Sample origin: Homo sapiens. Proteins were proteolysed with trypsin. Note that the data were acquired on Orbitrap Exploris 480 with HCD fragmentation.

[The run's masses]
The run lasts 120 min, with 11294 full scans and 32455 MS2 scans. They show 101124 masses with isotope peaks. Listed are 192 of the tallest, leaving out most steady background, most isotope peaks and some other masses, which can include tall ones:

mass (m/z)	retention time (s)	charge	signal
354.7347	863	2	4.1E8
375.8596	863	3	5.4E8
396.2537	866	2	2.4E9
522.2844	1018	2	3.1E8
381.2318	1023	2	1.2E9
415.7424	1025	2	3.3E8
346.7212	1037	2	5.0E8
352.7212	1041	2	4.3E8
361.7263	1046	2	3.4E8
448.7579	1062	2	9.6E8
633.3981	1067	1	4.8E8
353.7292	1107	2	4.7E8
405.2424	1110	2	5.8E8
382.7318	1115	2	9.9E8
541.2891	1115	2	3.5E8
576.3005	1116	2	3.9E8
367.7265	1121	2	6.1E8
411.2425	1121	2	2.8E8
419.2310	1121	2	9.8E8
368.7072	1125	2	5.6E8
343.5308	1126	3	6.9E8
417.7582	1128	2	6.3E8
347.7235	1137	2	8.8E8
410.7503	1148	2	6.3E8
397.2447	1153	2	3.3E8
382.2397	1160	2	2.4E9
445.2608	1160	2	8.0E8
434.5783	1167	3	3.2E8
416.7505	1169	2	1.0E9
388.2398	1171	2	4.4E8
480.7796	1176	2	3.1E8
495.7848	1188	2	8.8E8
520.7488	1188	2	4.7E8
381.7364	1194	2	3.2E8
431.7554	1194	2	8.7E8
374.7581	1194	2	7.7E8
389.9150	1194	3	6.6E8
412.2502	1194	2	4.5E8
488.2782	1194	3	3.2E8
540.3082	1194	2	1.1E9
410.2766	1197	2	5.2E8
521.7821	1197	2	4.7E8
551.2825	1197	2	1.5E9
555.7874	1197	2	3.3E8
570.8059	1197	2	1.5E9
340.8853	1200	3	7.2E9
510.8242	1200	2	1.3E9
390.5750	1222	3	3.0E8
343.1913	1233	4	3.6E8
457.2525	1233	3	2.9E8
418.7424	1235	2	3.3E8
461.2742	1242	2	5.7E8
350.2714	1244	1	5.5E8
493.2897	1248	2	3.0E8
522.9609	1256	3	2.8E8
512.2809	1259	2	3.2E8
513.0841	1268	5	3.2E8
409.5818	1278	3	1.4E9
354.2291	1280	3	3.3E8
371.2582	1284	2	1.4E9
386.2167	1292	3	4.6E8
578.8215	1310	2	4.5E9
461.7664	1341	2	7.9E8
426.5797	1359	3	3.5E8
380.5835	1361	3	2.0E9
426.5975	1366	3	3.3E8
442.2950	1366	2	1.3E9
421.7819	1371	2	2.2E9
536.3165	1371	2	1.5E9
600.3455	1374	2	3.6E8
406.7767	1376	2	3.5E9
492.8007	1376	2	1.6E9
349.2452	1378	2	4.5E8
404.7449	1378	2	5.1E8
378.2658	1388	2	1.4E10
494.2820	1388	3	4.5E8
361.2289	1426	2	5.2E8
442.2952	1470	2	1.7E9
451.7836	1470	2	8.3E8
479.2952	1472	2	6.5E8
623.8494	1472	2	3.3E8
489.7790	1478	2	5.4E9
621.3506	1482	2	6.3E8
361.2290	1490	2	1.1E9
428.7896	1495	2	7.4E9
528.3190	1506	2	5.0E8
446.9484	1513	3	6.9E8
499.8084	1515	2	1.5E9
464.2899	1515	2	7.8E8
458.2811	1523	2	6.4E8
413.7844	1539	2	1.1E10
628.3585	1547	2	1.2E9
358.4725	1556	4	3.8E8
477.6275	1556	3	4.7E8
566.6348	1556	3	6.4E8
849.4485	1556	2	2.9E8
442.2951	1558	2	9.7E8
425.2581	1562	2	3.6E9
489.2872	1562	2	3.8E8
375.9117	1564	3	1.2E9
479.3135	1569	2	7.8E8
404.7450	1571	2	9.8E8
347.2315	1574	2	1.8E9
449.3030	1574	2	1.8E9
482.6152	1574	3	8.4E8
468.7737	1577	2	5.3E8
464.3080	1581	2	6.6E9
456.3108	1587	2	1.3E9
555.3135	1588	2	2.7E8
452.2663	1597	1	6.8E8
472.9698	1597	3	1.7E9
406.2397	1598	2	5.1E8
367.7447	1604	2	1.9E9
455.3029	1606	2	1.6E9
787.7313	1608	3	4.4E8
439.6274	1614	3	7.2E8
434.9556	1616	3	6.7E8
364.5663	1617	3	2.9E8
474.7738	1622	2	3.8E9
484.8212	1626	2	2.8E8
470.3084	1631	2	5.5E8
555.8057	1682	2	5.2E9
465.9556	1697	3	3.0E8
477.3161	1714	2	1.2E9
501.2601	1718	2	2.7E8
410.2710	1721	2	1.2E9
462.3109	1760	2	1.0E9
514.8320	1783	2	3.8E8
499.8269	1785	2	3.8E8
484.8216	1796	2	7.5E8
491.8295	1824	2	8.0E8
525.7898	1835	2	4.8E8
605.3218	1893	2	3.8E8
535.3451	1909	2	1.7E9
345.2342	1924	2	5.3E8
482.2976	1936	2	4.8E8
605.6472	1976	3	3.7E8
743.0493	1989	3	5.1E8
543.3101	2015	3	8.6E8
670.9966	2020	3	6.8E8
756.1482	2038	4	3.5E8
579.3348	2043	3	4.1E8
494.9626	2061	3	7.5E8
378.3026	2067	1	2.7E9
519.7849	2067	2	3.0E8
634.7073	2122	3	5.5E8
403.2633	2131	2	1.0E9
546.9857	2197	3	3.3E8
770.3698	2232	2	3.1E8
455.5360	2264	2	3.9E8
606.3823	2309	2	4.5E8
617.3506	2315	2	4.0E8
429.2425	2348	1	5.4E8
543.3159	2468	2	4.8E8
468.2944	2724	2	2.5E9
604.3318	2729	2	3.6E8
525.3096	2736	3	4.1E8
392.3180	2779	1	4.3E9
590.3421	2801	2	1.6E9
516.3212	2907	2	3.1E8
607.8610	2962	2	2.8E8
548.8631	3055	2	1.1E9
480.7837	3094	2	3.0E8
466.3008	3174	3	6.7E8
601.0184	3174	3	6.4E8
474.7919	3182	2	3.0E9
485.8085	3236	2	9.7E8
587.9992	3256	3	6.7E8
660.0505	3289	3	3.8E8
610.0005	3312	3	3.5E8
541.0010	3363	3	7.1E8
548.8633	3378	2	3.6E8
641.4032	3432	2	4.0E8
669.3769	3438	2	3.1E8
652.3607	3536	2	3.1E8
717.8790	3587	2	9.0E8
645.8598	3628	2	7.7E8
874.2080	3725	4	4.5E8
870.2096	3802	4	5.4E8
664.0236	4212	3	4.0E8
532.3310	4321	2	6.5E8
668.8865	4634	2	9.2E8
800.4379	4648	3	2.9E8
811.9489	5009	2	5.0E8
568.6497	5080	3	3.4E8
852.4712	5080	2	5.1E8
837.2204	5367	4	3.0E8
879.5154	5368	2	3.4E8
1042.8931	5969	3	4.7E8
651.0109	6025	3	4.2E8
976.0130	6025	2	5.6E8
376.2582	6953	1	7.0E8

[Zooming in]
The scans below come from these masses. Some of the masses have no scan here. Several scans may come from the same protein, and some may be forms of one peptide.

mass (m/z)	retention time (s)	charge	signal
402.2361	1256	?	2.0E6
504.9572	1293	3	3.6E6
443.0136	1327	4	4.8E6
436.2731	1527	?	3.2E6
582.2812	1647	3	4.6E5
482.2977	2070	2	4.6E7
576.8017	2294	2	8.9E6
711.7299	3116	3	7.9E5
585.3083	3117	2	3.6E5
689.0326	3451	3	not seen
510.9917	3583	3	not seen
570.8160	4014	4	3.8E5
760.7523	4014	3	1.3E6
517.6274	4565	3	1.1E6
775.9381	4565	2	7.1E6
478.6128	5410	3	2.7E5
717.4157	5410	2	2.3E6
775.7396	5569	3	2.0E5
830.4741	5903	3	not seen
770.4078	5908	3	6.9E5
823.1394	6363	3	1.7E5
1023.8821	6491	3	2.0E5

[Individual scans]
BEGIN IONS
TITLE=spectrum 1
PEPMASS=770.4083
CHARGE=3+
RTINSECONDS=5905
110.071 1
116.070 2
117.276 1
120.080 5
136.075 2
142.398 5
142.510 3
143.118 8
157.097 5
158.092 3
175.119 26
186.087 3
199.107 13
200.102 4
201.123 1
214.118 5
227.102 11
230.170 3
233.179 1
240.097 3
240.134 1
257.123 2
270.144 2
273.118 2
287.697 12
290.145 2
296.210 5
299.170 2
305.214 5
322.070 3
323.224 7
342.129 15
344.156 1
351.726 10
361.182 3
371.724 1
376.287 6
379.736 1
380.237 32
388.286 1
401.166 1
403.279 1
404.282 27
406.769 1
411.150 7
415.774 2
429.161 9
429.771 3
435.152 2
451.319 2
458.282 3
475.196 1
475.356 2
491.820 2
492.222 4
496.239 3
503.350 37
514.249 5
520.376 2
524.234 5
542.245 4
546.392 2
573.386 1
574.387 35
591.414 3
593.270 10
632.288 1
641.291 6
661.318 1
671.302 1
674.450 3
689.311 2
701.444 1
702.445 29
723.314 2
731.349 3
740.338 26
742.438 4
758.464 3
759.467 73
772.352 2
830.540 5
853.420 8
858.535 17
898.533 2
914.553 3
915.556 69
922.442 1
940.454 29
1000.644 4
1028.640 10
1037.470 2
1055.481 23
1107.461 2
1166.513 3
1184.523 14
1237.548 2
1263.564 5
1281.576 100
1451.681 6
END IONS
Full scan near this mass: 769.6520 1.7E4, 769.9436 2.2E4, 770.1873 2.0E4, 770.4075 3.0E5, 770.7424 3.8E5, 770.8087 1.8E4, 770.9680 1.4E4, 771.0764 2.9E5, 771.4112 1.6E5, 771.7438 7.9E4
Ranked matches: {"[TMTpro]-VVAQGVGIPEDSIFTMADR": "99%"}
Source protein: Protein AMBP (AMBP, P02760)
Identified fragments: y11 (1281.576), b5 (759.467), b7 (915.556), b2 (503.350), b3 (574.387), b4 (702.445), y8 (940.454), b1 (404.282), y1 (175.119), y6 (740.338), y9 (1055.481), b6 (858.535), int. PED (342.129), y10 (1184.523), int. PE-CO (199.107), int. PE (227.102), b8 (1028.640), y5 (593.270), int. PEDS (429.161), y7 (853.420), y13 (1451.681), a1 (376.287), y11++ (641.291), int. GV (157.097), a6 (830.540), y11-H2O (1263.564), cleaved tag (305.214), int. GVG (214.118), imm(F) (120.080), int. AQ (200.102), b5-NH3 (742.438), y4 (492.222), int. PEDSI (542.245), a8 (1000.644), y3 (361.182), y1-NH3 (158.092), y10-H2O (1166.513), a4 (674.450), int. QG (186.087), y2 (290.145), a3 (546.392), a2 (475.356), b7-NH3 (898.533), y2-NH3 (273.118), y6-NH3 (723.314), y9-H2O (1037.470), int. AQG (257.123), int. PEDSIF (689.311), int. VAQ (299.170), y3-NH3 (344.156), y8-H2O (922.442), y11-H2O++ (632.288), int. SI (201.123), y4-NH3 (475.196)

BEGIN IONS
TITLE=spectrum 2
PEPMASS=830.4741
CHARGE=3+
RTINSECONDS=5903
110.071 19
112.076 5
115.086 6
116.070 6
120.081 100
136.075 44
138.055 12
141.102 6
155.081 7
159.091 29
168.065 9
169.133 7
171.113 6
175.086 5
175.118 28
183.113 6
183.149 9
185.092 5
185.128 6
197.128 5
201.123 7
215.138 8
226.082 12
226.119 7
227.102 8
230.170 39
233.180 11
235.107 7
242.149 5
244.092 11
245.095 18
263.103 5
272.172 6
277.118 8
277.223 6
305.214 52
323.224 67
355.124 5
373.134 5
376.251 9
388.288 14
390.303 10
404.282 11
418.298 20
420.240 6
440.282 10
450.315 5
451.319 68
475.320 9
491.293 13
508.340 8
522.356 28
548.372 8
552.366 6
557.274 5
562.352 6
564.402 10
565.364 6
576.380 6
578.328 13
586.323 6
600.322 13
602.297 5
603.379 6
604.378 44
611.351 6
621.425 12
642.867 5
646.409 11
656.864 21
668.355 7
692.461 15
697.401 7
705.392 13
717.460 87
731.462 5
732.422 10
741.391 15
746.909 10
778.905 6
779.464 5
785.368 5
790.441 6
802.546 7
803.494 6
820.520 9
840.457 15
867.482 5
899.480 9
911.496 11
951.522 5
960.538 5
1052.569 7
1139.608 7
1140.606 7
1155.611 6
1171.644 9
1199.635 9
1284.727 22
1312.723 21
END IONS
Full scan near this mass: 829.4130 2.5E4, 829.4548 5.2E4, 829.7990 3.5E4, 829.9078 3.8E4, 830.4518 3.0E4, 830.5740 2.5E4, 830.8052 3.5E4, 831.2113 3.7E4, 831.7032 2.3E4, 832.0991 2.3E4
Ranked matches: {"[TMTpro]-RVDFETFLPM[Oxidation]LQAVAK[TMTpro]": "99%"}
Source protein: Myosin light chain 6B (MYL6B, P14649)
Identified fragments: imm(F) (120.081), y1 (451.319), cleaved tag (305.214), y2 (522.356), a8 (1284.727), b8++ (656.864), b8 (1312.723), y4 (692.461), b7++ (600.322), b9++ (705.392), y3 (621.425), b12++ (899.480), b7 (1199.635), y5 (820.520), a7 (1171.644), b6 (1052.569), y5-NH3 (803.494), b10++ (778.905), b5 (951.522), int. PM[Oxidation]LQA (557.274), int. AVA (242.149)

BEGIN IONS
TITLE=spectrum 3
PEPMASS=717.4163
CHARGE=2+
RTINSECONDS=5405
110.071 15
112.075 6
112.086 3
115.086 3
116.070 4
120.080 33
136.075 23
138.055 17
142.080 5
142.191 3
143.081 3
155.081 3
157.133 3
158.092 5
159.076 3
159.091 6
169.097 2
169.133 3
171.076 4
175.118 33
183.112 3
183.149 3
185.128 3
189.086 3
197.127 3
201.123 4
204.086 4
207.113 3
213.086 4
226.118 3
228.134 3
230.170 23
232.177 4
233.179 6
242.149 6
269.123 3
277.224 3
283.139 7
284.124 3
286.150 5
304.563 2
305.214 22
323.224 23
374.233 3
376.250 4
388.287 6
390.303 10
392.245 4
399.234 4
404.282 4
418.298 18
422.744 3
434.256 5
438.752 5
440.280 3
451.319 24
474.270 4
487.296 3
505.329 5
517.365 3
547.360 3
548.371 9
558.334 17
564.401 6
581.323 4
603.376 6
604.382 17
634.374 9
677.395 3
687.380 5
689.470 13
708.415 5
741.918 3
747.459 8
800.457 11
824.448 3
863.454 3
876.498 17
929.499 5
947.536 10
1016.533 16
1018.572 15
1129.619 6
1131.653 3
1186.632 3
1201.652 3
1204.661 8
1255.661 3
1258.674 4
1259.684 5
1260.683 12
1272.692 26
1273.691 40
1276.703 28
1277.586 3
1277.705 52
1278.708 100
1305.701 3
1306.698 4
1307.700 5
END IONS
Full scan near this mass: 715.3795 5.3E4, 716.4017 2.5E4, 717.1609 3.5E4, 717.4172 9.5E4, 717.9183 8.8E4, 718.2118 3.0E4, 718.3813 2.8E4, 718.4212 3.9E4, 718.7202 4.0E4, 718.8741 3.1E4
Ranked matches: {"[TMTpro]-LSELEAALQR": "99%"}
Source protein: Keratin, type II cytoskeletal 8 (KRT8, P05787) (or a close relative)
Identified fragments: y1 (175.118), cleaved tag (305.214), b1 (418.298), b5 (876.498), y5 (558.334), y9 (1016.533), b7 (1018.572), y7 (800.457), b6 (947.536), a1 (390.303), b3 (634.374), b4 (747.459), y6 (687.380), y2-NH3 (286.150), y1-NH3 (158.092), y8 (929.499), b2 (505.329), parent-H2O++ (708.415), y3-NH3 (399.234), b8 (1131.653), imm(R-NH3) (112.086), y4 (487.296)

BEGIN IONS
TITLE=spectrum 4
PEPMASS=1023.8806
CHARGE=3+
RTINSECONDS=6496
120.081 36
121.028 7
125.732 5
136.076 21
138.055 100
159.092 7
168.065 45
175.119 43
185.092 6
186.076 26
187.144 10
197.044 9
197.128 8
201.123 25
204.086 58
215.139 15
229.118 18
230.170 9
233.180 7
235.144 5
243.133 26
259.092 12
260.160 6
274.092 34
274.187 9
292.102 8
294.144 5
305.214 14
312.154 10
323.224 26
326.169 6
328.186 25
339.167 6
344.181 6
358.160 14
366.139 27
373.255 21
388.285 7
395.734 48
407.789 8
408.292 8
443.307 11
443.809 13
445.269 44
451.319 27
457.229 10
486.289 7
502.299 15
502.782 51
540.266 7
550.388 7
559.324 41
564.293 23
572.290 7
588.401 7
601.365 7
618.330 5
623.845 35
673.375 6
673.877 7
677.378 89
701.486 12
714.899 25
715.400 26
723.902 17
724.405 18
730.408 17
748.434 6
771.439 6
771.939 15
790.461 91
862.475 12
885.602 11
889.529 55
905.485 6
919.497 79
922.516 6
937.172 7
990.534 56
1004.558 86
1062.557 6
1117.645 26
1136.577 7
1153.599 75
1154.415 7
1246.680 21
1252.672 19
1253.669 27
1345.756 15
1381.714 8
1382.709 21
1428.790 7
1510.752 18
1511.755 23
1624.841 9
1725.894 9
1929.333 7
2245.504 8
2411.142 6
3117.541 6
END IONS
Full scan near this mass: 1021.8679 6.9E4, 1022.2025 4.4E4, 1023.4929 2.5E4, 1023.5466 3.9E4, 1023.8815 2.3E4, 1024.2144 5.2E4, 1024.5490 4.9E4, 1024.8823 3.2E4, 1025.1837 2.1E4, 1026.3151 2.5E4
Ranked matches: {"[TMTpro]-GSDIIVDLEVTLEEVYAGNFVEVVR": "99%"}
Source protein: DnaJ homolog subfamily B member 11 (DNAJB11, Q9UBS4)
Identified fragments: b5 (790.461), b4 (677.378), b7 (1004.558), y8 (919.497), y10 (1153.599), y9 (990.534), b6 (889.529), y1 (175.119), imm(F) (120.081), y22++ (1253.669), int. LE (243.133), b8 (1117.645), int. VT (201.123), int. IVD (328.186), b3 (564.293), y13 M+1 (1511.755), b9 (1246.680), imm(Y) (136.076), y3 (373.255), y11 (1252.672), y13 (1510.752), int. DI (229.118), y4 (502.299), int. TL (215.139), b10 (1345.756), int. DLE (358.160), cleaved tag (305.214), y7 (862.475), int. EE (259.092), int. TL-CO (187.144), int. VDLE (457.229), y2 (274.187), int. TL-H2O (197.128), y12 (1381.714), y5 (601.365), b11-H2O (1428.790), y10-NH3 (1136.577), y6 (748.434), int. TLE-H2O (326.169), int. TLE (344.181), y11-NH3++ (618.330)

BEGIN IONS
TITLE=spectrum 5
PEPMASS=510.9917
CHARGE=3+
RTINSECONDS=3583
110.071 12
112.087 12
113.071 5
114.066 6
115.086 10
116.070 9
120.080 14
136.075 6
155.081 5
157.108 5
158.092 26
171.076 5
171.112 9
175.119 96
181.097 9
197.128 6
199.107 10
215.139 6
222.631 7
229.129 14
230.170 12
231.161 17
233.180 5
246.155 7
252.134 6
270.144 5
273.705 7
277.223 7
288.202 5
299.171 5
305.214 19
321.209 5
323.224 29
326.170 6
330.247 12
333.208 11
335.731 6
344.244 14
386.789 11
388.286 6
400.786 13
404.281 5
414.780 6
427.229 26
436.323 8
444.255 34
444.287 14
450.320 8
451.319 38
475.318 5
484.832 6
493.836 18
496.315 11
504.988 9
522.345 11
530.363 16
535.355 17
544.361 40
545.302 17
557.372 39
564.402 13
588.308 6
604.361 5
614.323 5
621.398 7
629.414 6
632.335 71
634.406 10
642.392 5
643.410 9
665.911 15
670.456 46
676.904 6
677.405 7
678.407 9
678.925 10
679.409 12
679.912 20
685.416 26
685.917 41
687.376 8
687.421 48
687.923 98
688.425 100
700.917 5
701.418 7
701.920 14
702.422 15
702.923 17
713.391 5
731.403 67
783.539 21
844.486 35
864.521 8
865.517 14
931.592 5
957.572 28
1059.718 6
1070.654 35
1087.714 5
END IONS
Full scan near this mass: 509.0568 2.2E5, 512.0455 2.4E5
Ranked matches: {"[TMTpro]-RLLIVSTPTAR": "99%"}
Source protein: Sushi repeat-containing protein SRPX (SRPX, P78539)
Identified fragments: y1 (175.119), y6 (632.335), y7 (731.403), b3-NH3 (670.456), b7++ (544.361), b2-NH3 (557.372), y10 (1070.654), y8 (844.486), y4 (444.255), y9 (957.572), y1-NH3 (158.092), y4-NH3 (427.229), b4-NH3 (783.539), cleaved tag (305.214), b6++ (493.836), b1++ (231.161), b7-H2O++ (535.355), y5 (545.302), b3++ (344.244), y2-NH3 (229.129), b4++ (400.786), imm(R-NH3) (112.087), int. TP (199.107), b9-H2O++ (634.406), b10++ (678.925), int. TP-CO (171.112), b9++ (643.410), int. TP-H2O (181.097), parent-H2O+++ (504.988), b5++ (450.320), y2 (246.155), y4++ (222.631), int. PTA-H2O (252.134), b3-NH3++ (335.731), b6-H2O++ (484.832), a7 (1059.718), b7 (1087.714), y7-H2O (713.391), y6-H2O (614.323), int. PTA (270.144), y1-H2O (157.108)

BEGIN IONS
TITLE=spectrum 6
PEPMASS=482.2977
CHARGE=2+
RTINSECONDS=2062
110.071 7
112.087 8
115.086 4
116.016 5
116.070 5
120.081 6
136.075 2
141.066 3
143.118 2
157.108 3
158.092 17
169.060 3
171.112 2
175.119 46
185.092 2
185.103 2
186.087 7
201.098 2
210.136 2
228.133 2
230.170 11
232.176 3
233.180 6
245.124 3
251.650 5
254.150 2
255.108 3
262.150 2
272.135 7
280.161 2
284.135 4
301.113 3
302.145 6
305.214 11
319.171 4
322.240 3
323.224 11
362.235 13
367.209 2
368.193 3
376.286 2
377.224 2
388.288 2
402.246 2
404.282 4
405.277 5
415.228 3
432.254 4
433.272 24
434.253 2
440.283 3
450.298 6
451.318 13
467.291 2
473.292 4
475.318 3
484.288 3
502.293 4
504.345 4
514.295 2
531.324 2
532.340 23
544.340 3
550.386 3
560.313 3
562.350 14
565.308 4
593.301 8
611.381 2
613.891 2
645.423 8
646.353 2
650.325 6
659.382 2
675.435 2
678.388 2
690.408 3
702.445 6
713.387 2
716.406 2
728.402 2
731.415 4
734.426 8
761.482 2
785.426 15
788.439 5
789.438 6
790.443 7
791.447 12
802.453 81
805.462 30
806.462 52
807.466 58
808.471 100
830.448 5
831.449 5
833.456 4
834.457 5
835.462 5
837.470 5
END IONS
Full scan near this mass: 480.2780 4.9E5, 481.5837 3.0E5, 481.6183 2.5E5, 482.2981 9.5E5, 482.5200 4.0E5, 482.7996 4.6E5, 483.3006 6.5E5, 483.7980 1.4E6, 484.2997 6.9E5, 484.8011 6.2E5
Ranked matches: {"[TMTpro]-GAVLGSR": "98%"}
Source protein: Sulfhydryl oxidase 1 (QSOX1, O00391)
Identified fragments: y1 (175.119), b2 (433.272), b3 (532.340), y1-NH3 (158.092), b1 (362.235), cleaved tag (305.214), imm(R-NH3) (112.087), b4 (645.423), b5 (702.445), y3-NH3 (302.145), a2 (405.277), y3 (319.171), a3 (504.345), y4 (432.254), parent-H2O++ (473.292), y1-H2O (157.108), y2-NH3 (245.124), y4-NH3 (415.228), y5 (531.324), y2 (262.150), y5-NH3 (514.295)

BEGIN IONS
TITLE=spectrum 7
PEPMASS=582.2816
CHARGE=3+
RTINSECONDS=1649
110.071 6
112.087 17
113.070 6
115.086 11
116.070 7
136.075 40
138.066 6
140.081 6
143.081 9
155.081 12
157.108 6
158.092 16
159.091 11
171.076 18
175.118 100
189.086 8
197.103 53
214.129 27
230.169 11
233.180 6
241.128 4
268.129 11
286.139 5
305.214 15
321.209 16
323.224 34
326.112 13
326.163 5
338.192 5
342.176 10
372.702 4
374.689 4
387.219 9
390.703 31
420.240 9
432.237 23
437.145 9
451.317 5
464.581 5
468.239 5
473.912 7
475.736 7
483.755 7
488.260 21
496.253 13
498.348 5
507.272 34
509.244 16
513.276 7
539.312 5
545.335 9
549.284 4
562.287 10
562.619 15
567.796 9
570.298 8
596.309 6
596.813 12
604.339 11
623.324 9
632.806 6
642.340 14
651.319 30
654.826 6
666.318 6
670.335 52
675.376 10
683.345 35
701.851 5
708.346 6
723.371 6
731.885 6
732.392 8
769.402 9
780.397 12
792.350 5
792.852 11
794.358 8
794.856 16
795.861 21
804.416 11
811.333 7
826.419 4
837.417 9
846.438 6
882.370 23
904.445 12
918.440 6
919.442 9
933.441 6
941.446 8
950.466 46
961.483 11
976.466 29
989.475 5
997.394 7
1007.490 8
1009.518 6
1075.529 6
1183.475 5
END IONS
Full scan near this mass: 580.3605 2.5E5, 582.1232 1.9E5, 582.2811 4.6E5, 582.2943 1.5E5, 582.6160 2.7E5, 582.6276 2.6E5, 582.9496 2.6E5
Ranked matches: {"[TMTpro]-RTWDAAEREC[Trioxidation]R": "90%"}
Source protein: Versican core protein (VCAN, P13611)
Identified fragments: y1 (175.118), b4++ (432.237), y7 (882.370), imm(R-NH3) (112.087), y1-NH3 (158.092), cleaved tag (305.214), y2 (326.112), imm(W) (159.091), b2-NH3 (545.335), b7++ (567.796), y3-H2O (437.145), y8 (997.394), y6 (811.333), b4-NH3 (846.438), y1-H2O (157.108), b9-NH3++ (701.851), y9 (1183.475)

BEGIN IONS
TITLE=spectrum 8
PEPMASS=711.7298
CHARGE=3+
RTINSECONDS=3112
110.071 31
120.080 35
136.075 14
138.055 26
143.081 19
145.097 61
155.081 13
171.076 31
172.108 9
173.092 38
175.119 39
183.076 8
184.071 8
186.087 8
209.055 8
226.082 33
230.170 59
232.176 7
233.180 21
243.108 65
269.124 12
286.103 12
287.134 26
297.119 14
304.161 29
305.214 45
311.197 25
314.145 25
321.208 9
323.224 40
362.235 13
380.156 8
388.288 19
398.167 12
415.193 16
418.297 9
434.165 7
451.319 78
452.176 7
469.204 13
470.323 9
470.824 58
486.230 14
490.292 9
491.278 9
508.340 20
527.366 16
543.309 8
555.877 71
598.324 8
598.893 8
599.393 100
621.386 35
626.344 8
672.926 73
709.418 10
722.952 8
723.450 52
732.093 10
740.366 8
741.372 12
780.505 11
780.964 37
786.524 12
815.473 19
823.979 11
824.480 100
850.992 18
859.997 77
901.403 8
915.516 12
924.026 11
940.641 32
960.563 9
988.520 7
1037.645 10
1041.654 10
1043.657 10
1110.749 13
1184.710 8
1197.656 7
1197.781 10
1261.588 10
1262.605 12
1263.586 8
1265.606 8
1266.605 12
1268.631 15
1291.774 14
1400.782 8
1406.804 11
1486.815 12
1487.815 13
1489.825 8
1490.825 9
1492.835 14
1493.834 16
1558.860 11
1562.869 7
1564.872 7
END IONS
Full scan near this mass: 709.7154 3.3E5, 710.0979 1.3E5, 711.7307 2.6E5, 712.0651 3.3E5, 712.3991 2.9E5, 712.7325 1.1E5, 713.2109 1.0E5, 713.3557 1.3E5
Ranked matches: {"TANQASDTFSGIGK[TMTpro]K[TMTpro]": "99%"}
Source protein: Adipogenesis regulatory factor (ADIRF, Q15847)
Identified fragments: y6++ (599.393), y10++ (824.480), y1 (451.319), y11++ (859.997), y7++ (672.926), y5++ (555.877), int. NQ (243.108), a2 (145.097), y3++ (470.824), y8++ (723.450), cleaved tag (305.214), b2 (173.092), y9++ (780.964), imm(F) (120.080), y3 (940.641), b3 (287.134), int. ANQ (314.145), y10-H2O++ (815.473), y11-H2O++ (850.992), y4++ (527.366), b4 (415.193), b5 (486.230), b2-H2O (155.081), y5 (1110.749), b5-NH3 (469.204), b3-H2O (269.124), y12-NH3++ (915.516), b4-NH3 (398.167), y12++ (924.026), y6 (1197.781), int. AN (186.087)

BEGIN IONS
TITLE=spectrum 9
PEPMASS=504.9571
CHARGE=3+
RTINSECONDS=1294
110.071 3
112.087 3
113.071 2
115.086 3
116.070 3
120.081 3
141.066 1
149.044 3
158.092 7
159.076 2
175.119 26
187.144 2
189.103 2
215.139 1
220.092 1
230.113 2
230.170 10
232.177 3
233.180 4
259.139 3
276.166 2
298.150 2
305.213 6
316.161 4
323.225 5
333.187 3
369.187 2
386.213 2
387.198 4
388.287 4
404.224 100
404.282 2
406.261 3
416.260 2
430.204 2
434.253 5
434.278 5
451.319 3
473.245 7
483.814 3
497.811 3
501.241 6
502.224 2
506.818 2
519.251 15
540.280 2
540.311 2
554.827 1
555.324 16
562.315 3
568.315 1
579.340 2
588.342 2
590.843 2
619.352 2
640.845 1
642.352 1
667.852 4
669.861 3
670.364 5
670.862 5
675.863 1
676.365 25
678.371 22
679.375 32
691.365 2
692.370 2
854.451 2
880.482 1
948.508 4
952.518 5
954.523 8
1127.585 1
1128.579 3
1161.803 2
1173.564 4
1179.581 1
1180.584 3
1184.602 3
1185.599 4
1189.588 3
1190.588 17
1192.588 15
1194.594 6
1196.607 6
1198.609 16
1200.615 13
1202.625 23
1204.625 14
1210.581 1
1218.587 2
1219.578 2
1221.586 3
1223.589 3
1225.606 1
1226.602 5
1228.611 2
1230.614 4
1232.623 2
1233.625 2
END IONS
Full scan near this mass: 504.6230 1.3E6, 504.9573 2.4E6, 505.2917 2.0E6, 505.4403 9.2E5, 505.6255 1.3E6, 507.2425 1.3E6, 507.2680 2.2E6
Ranked matches: {"[TMTpro]-EQK[TMTpro]N[Deamidated]AGTR": "99%"}
Source protein: Signal transducer and activator of transcription 1-alpha/beta (STAT1, P42224)
Identified fragments: y4 (404.224), y1 (175.119), b4++ (555.324), y5 (519.251), y1-NH3 (158.092), cleaved tag (305.213), y5-H2O (501.241), b1 (434.253), y4-NH3 (387.198), y3-NH3 (316.161), b2 (562.315), imm(R-NH3) (112.087), b3++ (497.811), y3 (333.187), a1 (406.261), y2-NH3 (259.139), y7++ (540.311), b5++ (590.843), int. AGT (230.113), y4-H2O (386.213), y5-NH3 (502.224), y2 (276.166), b6++ (619.352)

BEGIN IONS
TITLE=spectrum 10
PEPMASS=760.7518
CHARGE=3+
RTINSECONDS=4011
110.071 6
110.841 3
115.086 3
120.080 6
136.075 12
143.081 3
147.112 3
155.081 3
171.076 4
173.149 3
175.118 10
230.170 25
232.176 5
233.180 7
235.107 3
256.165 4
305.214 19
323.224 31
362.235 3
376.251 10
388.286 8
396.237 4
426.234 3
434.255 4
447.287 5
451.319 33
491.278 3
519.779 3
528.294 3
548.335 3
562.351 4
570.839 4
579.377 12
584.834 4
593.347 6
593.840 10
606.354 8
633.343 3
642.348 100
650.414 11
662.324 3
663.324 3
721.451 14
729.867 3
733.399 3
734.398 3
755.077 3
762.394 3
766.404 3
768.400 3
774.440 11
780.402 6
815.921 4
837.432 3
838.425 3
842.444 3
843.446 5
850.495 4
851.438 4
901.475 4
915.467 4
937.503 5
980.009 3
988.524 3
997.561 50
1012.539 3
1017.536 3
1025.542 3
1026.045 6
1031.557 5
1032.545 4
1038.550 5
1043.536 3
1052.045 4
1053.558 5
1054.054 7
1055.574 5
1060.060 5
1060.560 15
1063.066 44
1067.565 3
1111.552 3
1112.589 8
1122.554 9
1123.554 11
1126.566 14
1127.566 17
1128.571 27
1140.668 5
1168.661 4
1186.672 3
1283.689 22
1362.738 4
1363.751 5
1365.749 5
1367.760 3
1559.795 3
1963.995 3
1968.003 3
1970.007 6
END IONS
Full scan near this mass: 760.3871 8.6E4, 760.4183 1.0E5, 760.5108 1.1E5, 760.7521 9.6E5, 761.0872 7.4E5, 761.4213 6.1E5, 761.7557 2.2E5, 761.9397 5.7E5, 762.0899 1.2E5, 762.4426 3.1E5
Ranked matches: {"[TMTpro]-AATSRYTLN[Deamidated]FEAAQK[TMTpro]": "99%"}
Source protein: Versican core protein (VCAN, P13611)
Identified fragments: b9++ (642.348), y6 (997.561), y1 (451.319), b9 (1283.689), cleaved tag (305.214), y4 (721.451), y2 (579.377), imm(Y) (136.075), y3 (650.414), b5-NH3 (774.440), b1 (376.251), y7 (1112.589), imm(F) (120.080), b11++ (780.402), b7 (1055.574), b7-NH3 (1038.550), b6-NH3 (937.503), a8 (1140.668), b2 (447.287), b14++ (915.467), y5 (850.495), b5++ (396.237), b12++ (815.921), b8 (1168.661), y2-NH3 (562.351), b8++ (584.834), b13++ (851.438), b3 (548.335), parent-NH3+++ (755.077), b11 (1559.795), b7++ (528.294), b9-H2O++ (633.343), b7-NH3++ (519.779), int. AA (143.081), int. AA-CO (115.086)

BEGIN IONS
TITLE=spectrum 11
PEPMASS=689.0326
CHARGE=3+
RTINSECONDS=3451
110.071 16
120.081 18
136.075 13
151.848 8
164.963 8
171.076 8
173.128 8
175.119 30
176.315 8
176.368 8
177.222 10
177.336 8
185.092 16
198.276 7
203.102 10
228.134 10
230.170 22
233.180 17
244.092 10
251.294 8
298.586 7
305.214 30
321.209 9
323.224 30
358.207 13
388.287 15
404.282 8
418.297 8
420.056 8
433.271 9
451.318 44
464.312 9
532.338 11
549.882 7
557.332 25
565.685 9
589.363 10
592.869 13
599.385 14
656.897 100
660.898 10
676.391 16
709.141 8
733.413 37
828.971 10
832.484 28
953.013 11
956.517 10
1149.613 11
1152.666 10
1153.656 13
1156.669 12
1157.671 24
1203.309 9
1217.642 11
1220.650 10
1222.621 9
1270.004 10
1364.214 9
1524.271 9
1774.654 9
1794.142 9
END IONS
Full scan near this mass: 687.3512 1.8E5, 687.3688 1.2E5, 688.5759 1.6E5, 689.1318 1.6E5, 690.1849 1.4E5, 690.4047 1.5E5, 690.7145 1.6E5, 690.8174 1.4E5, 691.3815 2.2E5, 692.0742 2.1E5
Ranked matches: unidentified

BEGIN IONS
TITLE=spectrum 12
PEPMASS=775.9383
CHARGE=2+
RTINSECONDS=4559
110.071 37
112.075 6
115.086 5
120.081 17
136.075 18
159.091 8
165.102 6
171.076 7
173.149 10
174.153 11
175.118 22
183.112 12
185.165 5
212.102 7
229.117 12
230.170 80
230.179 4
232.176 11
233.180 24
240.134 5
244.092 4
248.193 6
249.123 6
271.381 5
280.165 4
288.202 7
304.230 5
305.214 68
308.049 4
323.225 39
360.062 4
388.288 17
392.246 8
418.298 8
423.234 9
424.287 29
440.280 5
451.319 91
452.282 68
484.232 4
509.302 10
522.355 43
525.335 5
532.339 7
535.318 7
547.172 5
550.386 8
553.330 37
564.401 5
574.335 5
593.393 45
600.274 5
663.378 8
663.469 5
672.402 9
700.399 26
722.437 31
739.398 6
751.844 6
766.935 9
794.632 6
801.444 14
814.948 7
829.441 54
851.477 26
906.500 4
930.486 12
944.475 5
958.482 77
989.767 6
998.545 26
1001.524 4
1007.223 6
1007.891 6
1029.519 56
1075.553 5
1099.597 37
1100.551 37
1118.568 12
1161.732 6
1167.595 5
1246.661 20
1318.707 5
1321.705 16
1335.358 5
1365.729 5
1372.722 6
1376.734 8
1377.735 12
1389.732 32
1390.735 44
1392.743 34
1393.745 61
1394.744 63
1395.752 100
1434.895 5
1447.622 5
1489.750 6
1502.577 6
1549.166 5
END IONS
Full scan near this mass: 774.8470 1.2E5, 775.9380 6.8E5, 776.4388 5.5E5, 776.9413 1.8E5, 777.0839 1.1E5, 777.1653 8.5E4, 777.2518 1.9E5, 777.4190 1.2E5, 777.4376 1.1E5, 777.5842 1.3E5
Ranked matches: {"[TMTpro]-FTFEEAAK[TMTpro]": "99%"}
Source protein: Versican core protein (VCAN, P13611)
Identified fragments: y1 (451.319), b5 (958.482), cleaved tag (305.214), b1 (452.282), b6 (1029.519), b4 (829.441), y3 (593.393), y2 (522.355), b2 (553.330), y7 (1099.597), b7 (1100.551), y4 (722.437), a1 (424.287), y6 (998.545), y5 (851.477), b3 (700.399), imm(F) (120.081), a4 (801.444), a5 (930.486), parent-H2O++ (766.935), a3 (672.402), b2-H2O (535.318), a2 (525.335), a6 (1001.524)

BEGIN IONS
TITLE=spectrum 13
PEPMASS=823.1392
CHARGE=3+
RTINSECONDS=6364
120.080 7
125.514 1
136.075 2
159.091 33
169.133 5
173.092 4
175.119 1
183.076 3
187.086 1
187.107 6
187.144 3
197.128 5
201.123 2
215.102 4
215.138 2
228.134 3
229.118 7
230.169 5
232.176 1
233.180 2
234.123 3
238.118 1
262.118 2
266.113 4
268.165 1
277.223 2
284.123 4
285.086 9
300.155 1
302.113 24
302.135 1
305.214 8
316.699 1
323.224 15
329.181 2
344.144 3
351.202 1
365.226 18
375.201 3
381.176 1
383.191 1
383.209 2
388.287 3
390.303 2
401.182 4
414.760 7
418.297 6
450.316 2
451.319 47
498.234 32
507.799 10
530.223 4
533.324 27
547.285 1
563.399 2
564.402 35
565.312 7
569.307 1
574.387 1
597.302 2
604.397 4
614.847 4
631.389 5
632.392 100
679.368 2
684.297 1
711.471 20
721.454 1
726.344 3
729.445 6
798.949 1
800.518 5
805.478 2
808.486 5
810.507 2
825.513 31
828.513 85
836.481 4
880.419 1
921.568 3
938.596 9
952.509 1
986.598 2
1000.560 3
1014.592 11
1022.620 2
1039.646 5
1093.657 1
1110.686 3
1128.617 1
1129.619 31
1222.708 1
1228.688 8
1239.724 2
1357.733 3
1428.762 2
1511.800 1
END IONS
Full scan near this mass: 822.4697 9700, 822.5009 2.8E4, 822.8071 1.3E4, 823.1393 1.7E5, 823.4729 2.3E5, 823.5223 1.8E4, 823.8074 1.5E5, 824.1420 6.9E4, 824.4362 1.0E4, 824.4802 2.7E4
Ranked matches: {"[TMTpro]-LDVPVWDVEATLNFLK[TMTpro]": "99%"}
Source protein: Sulfhydryl oxidase 1 (QSOX1, O00391)
Identified fragments: b3 (632.392), b5 (828.513), y1 (451.319), y2 (564.402), imm(W) (159.091), int. PVWD (498.234), y4 (825.513), b7 (1129.619), b2 (533.324), int. WD (302.113), y3 (711.471), b6 (1014.592), y5 (938.596), b8 (1228.688), cleaved tag (305.214), int. VE (229.118), imm(F) (120.080), b1 (418.297), b4 (729.445), int. DV-CO (187.107), int. VP-CO (169.133), int. VP (197.128), y4-NH3 (808.486), a5 (800.518), y6 (1039.646), a3 (604.397), int. VWD (401.182), int. WDVE (530.223), int. DV (215.102), int. AT (173.092), int. EAT-H2O (284.123), y7 (1110.686), b9 (1357.733), int. TL-CO (187.144), int. LN (228.134), y5-NH3 (921.568), int. DVE (344.144), int. NF-CO (234.123), int. LNF (375.201), int. PVWDVE (726.344), int. PVWDV (597.302), int. TLN (329.181), y6-NH3 (1022.620), a6 (986.598), int. PVW (383.209), int. VE-CO (201.123), y8 (1239.724), int. TL (215.138), b10 (1428.762), int. NF (262.118), b5-H2O (810.507), a1 (390.303), int. VEA (300.155), y7-NH3 (1093.657), b11-H2O (1511.800), int. EAT (302.135)

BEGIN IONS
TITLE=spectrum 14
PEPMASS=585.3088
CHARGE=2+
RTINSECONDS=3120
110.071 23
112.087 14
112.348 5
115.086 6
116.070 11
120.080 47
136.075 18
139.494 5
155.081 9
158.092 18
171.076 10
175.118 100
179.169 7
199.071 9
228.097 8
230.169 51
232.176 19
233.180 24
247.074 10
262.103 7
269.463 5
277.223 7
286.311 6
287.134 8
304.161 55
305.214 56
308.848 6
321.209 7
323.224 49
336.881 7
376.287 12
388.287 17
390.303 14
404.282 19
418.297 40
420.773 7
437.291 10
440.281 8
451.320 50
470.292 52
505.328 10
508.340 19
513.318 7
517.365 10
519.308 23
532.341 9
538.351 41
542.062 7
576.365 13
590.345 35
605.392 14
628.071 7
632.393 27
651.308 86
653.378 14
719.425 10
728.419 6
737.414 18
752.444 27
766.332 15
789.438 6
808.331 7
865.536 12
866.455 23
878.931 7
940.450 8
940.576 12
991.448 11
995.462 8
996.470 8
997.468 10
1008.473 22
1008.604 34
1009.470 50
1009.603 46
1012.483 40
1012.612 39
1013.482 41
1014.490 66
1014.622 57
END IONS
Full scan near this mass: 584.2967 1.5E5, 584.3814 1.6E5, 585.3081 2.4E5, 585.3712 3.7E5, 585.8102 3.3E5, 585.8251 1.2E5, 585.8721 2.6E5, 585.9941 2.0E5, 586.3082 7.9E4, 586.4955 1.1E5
Ranked matches: {"[TMTpro]-VDAFEER": "95%"}
Source protein: Thiopurine S-methyltransferase (TPMT, P51580)
Identified fragments: y1 (175.118), y5 (651.308), cleaved tag (305.214), y2 (304.161), imm(F) (120.080), b3 (590.345), b5 (866.455), b2 (519.308), b1 (404.282), y1-NH3 (158.092), b4 (737.414), y6 (766.332), imm(R-NH3) (112.087), a1 (376.287), y2-NH3 (287.134)

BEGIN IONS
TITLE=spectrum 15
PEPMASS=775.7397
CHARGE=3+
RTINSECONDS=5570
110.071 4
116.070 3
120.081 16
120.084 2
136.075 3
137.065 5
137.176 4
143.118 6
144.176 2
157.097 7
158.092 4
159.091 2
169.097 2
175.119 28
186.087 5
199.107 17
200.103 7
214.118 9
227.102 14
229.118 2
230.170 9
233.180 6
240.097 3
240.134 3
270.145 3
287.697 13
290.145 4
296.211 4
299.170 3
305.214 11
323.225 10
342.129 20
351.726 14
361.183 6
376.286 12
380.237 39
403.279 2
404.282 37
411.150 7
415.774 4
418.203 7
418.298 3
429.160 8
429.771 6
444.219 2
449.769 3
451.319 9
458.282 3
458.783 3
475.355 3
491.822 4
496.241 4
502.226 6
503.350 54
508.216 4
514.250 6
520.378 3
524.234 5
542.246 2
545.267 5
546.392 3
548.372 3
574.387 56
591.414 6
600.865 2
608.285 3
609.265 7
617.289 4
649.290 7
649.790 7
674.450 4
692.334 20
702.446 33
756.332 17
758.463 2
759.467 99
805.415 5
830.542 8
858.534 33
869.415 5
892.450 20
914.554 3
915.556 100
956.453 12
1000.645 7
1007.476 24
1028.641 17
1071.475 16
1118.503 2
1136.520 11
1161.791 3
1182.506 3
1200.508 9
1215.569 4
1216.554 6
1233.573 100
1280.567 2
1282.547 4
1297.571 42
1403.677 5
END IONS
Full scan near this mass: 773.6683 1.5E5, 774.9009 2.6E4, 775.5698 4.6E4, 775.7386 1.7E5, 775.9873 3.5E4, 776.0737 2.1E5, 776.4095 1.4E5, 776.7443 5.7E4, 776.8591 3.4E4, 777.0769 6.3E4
Compared with scan 1, the neutral mass is about 15.99 Da heavier. Recurring here: that scan's b4, b5, b6, b7, b8, y1, y2 and y3. Shifted by that mass: that scan's y4 to 508.216, y5 to 609.265, y6 to 756.332, y7 to 869.415, y8 to 956.453.
Ranked matches: {"[TMTpro]-VVAQGVGIPEDSIFTM[Oxidation]ADR": "99%"}
Source protein: Protein AMBP (AMBP, P02760)
Identified fragments: b7 (915.556), y11-CH4SO (1233.573), b5 (759.467), b3 (574.387), b2 (503.350), y11 (1297.571), b1 (404.282), b6 (858.534), b4 (702.446), y1 (175.119), y9-CH4SO (1007.476), int. PED (342.129), y6-CH4SO (692.334), y8-CH4SO (892.450), b8 (1028.641), y6 (756.332), int. PE-CO (199.107), imm(F) (120.081), y9 (1071.475), int. PE (227.102), y8 (956.453), a1 (376.286), y10-CH4SO (1136.520), cleaved tag (305.214), int. GVG (214.118), y10 (1200.508), a6 (830.542), int. PEDS (429.160), a8 (1000.645), y11++ M+1 (649.790), int. GV (157.097), y5 (609.265), int. AQ (200.103), y11++ (649.290), y3 (361.183), y7 (869.415), y2-NH3++ (137.065), y13-CH4SO (1403.677), y7-CH4SO (805.415), int. QG (186.087), y5-CH4SO (545.267), y2 (290.145), a4 (674.450), y1-NH3 (158.092), y11-CH4SO++ (617.289), y4 (508.216), a3 (546.392), y10-H2O (1182.506), int. VAQ (299.170), a2 (475.355), y4-CH4SO (444.219), int. PEDSI (542.246)

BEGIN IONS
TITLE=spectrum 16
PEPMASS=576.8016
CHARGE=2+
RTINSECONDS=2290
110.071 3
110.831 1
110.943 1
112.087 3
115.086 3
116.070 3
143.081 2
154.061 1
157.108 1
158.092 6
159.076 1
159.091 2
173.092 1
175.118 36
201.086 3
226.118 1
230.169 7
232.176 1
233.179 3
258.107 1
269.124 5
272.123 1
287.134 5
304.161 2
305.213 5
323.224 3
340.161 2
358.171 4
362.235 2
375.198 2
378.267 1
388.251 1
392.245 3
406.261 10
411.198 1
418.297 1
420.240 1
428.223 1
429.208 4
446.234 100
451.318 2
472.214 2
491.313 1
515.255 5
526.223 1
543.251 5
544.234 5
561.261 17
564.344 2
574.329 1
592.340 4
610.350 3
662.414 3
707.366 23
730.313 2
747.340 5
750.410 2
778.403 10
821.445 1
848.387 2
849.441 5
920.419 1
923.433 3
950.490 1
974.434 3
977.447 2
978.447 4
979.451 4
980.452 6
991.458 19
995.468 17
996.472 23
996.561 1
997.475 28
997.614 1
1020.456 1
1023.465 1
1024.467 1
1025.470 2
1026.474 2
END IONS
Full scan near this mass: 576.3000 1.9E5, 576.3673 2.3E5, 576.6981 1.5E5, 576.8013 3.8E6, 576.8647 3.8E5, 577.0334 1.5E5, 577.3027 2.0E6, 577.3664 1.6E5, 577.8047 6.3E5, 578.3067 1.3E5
Ranked matches: {"[TMTpro]-TWDAAER": "99%"}
Source protein: Versican core protein (VCAN, P13611)
Identified fragments: y4 (446.234), y1 (175.118), b3 (707.366), y5 (561.261), b4 (778.403), b1 (406.261), y1-NH3 (158.092), b5 (849.441), y6 (747.340), y5-NH3 (544.234), y2-NH3 (287.134), cleaved tag (305.213), y5-H2O (543.251), b2 (592.340), y3-NH3 (358.171), y4-NH3 (429.208), int. AE (201.086), imm(R-NH3) (112.087), int. AA-CO (115.086), y3 (375.198), y2 (304.161), y6-NH3 (730.313), imm(W) (159.091), a4 (750.410), a2 (564.344), int. AA (143.081), y4-H2O (428.223), a1 (378.267), a5 (821.445), int. AE-CO (173.092), y1-H2O (157.108), int. AAE (272.123), b2-H2O (574.329), int. DAA (258.107)

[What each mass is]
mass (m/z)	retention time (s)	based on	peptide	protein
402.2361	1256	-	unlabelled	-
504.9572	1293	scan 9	[TMTpro]-EQK[TMTpro]N[Deamidated]AGTR	STAT1
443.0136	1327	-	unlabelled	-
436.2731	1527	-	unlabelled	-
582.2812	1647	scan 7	[TMTpro]-RTWDAAEREC[Trioxidation]R	VCAN
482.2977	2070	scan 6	[TMTpro]-GAVLGSR	QSOX1
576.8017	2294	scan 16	[TMTpro]-TWDAAER	VCAN
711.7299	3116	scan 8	TANQASDTFSGIGK[TMTpro]K[TMTpro]	ADIRF
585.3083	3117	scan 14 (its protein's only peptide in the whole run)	[TMTpro]-VDAFEER	TPMT (rests on one peptide)
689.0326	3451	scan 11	unlabelled	-
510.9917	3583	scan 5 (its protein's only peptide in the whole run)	[TMTpro]-RLLIVSTPTAR	SRPX (rests on one peptide)
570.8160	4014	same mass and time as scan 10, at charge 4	[TMTpro]-AATSRYTLN[Deamidated]FEAAQK[TMTpro]	VCAN
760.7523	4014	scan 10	[TMTpro]-AATSRYTLN[Deamidated]FEAAQK[TMTpro]	VCAN
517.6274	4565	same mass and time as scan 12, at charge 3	[TMTpro]-FTFEEAAK[TMTpro]	VCAN
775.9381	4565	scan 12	[TMTpro]-FTFEEAAK[TMTpro]	VCAN
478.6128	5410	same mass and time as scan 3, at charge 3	[TMTpro]-LSELEAALQR	KRT8 (or a close relative)
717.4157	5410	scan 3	[TMTpro]-LSELEAALQR	KRT8 (or a close relative)
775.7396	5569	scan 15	[TMTpro]-VVAQGVGIPEDSIFTM[Oxidation]ADR	AMBP
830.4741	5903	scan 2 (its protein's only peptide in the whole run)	[TMTpro]-RVDFETFLPM[Oxidation]LQAVAK[TMTpro]	MYL6B (rests on one peptide)
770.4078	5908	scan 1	[TMTpro]-VVAQGVGIPEDSIFTMADR	AMBP
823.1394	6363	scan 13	[TMTpro]-LDVPVWDVEATLNFLK[TMTpro]	QSOX1
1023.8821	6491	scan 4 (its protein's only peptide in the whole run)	[TMTpro]-GSDIIVDLEVTLEEVYAGNFVEVVR	DNAJB11 (rests on one peptide)

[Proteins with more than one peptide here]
- Scans 6 and 13: 2 peptides of Sulfhydryl oxidase 1 (QSOX1, O00391). These scans cover residues 52-58 and 517-532 of its 747 residues.
- Scans 7, 10, 12 and 16: 4 peptides of Versican core protein (VCAN, P13611). These scans cover residues 156-170, 261-268 and 3188-3198 of its 3396 residues.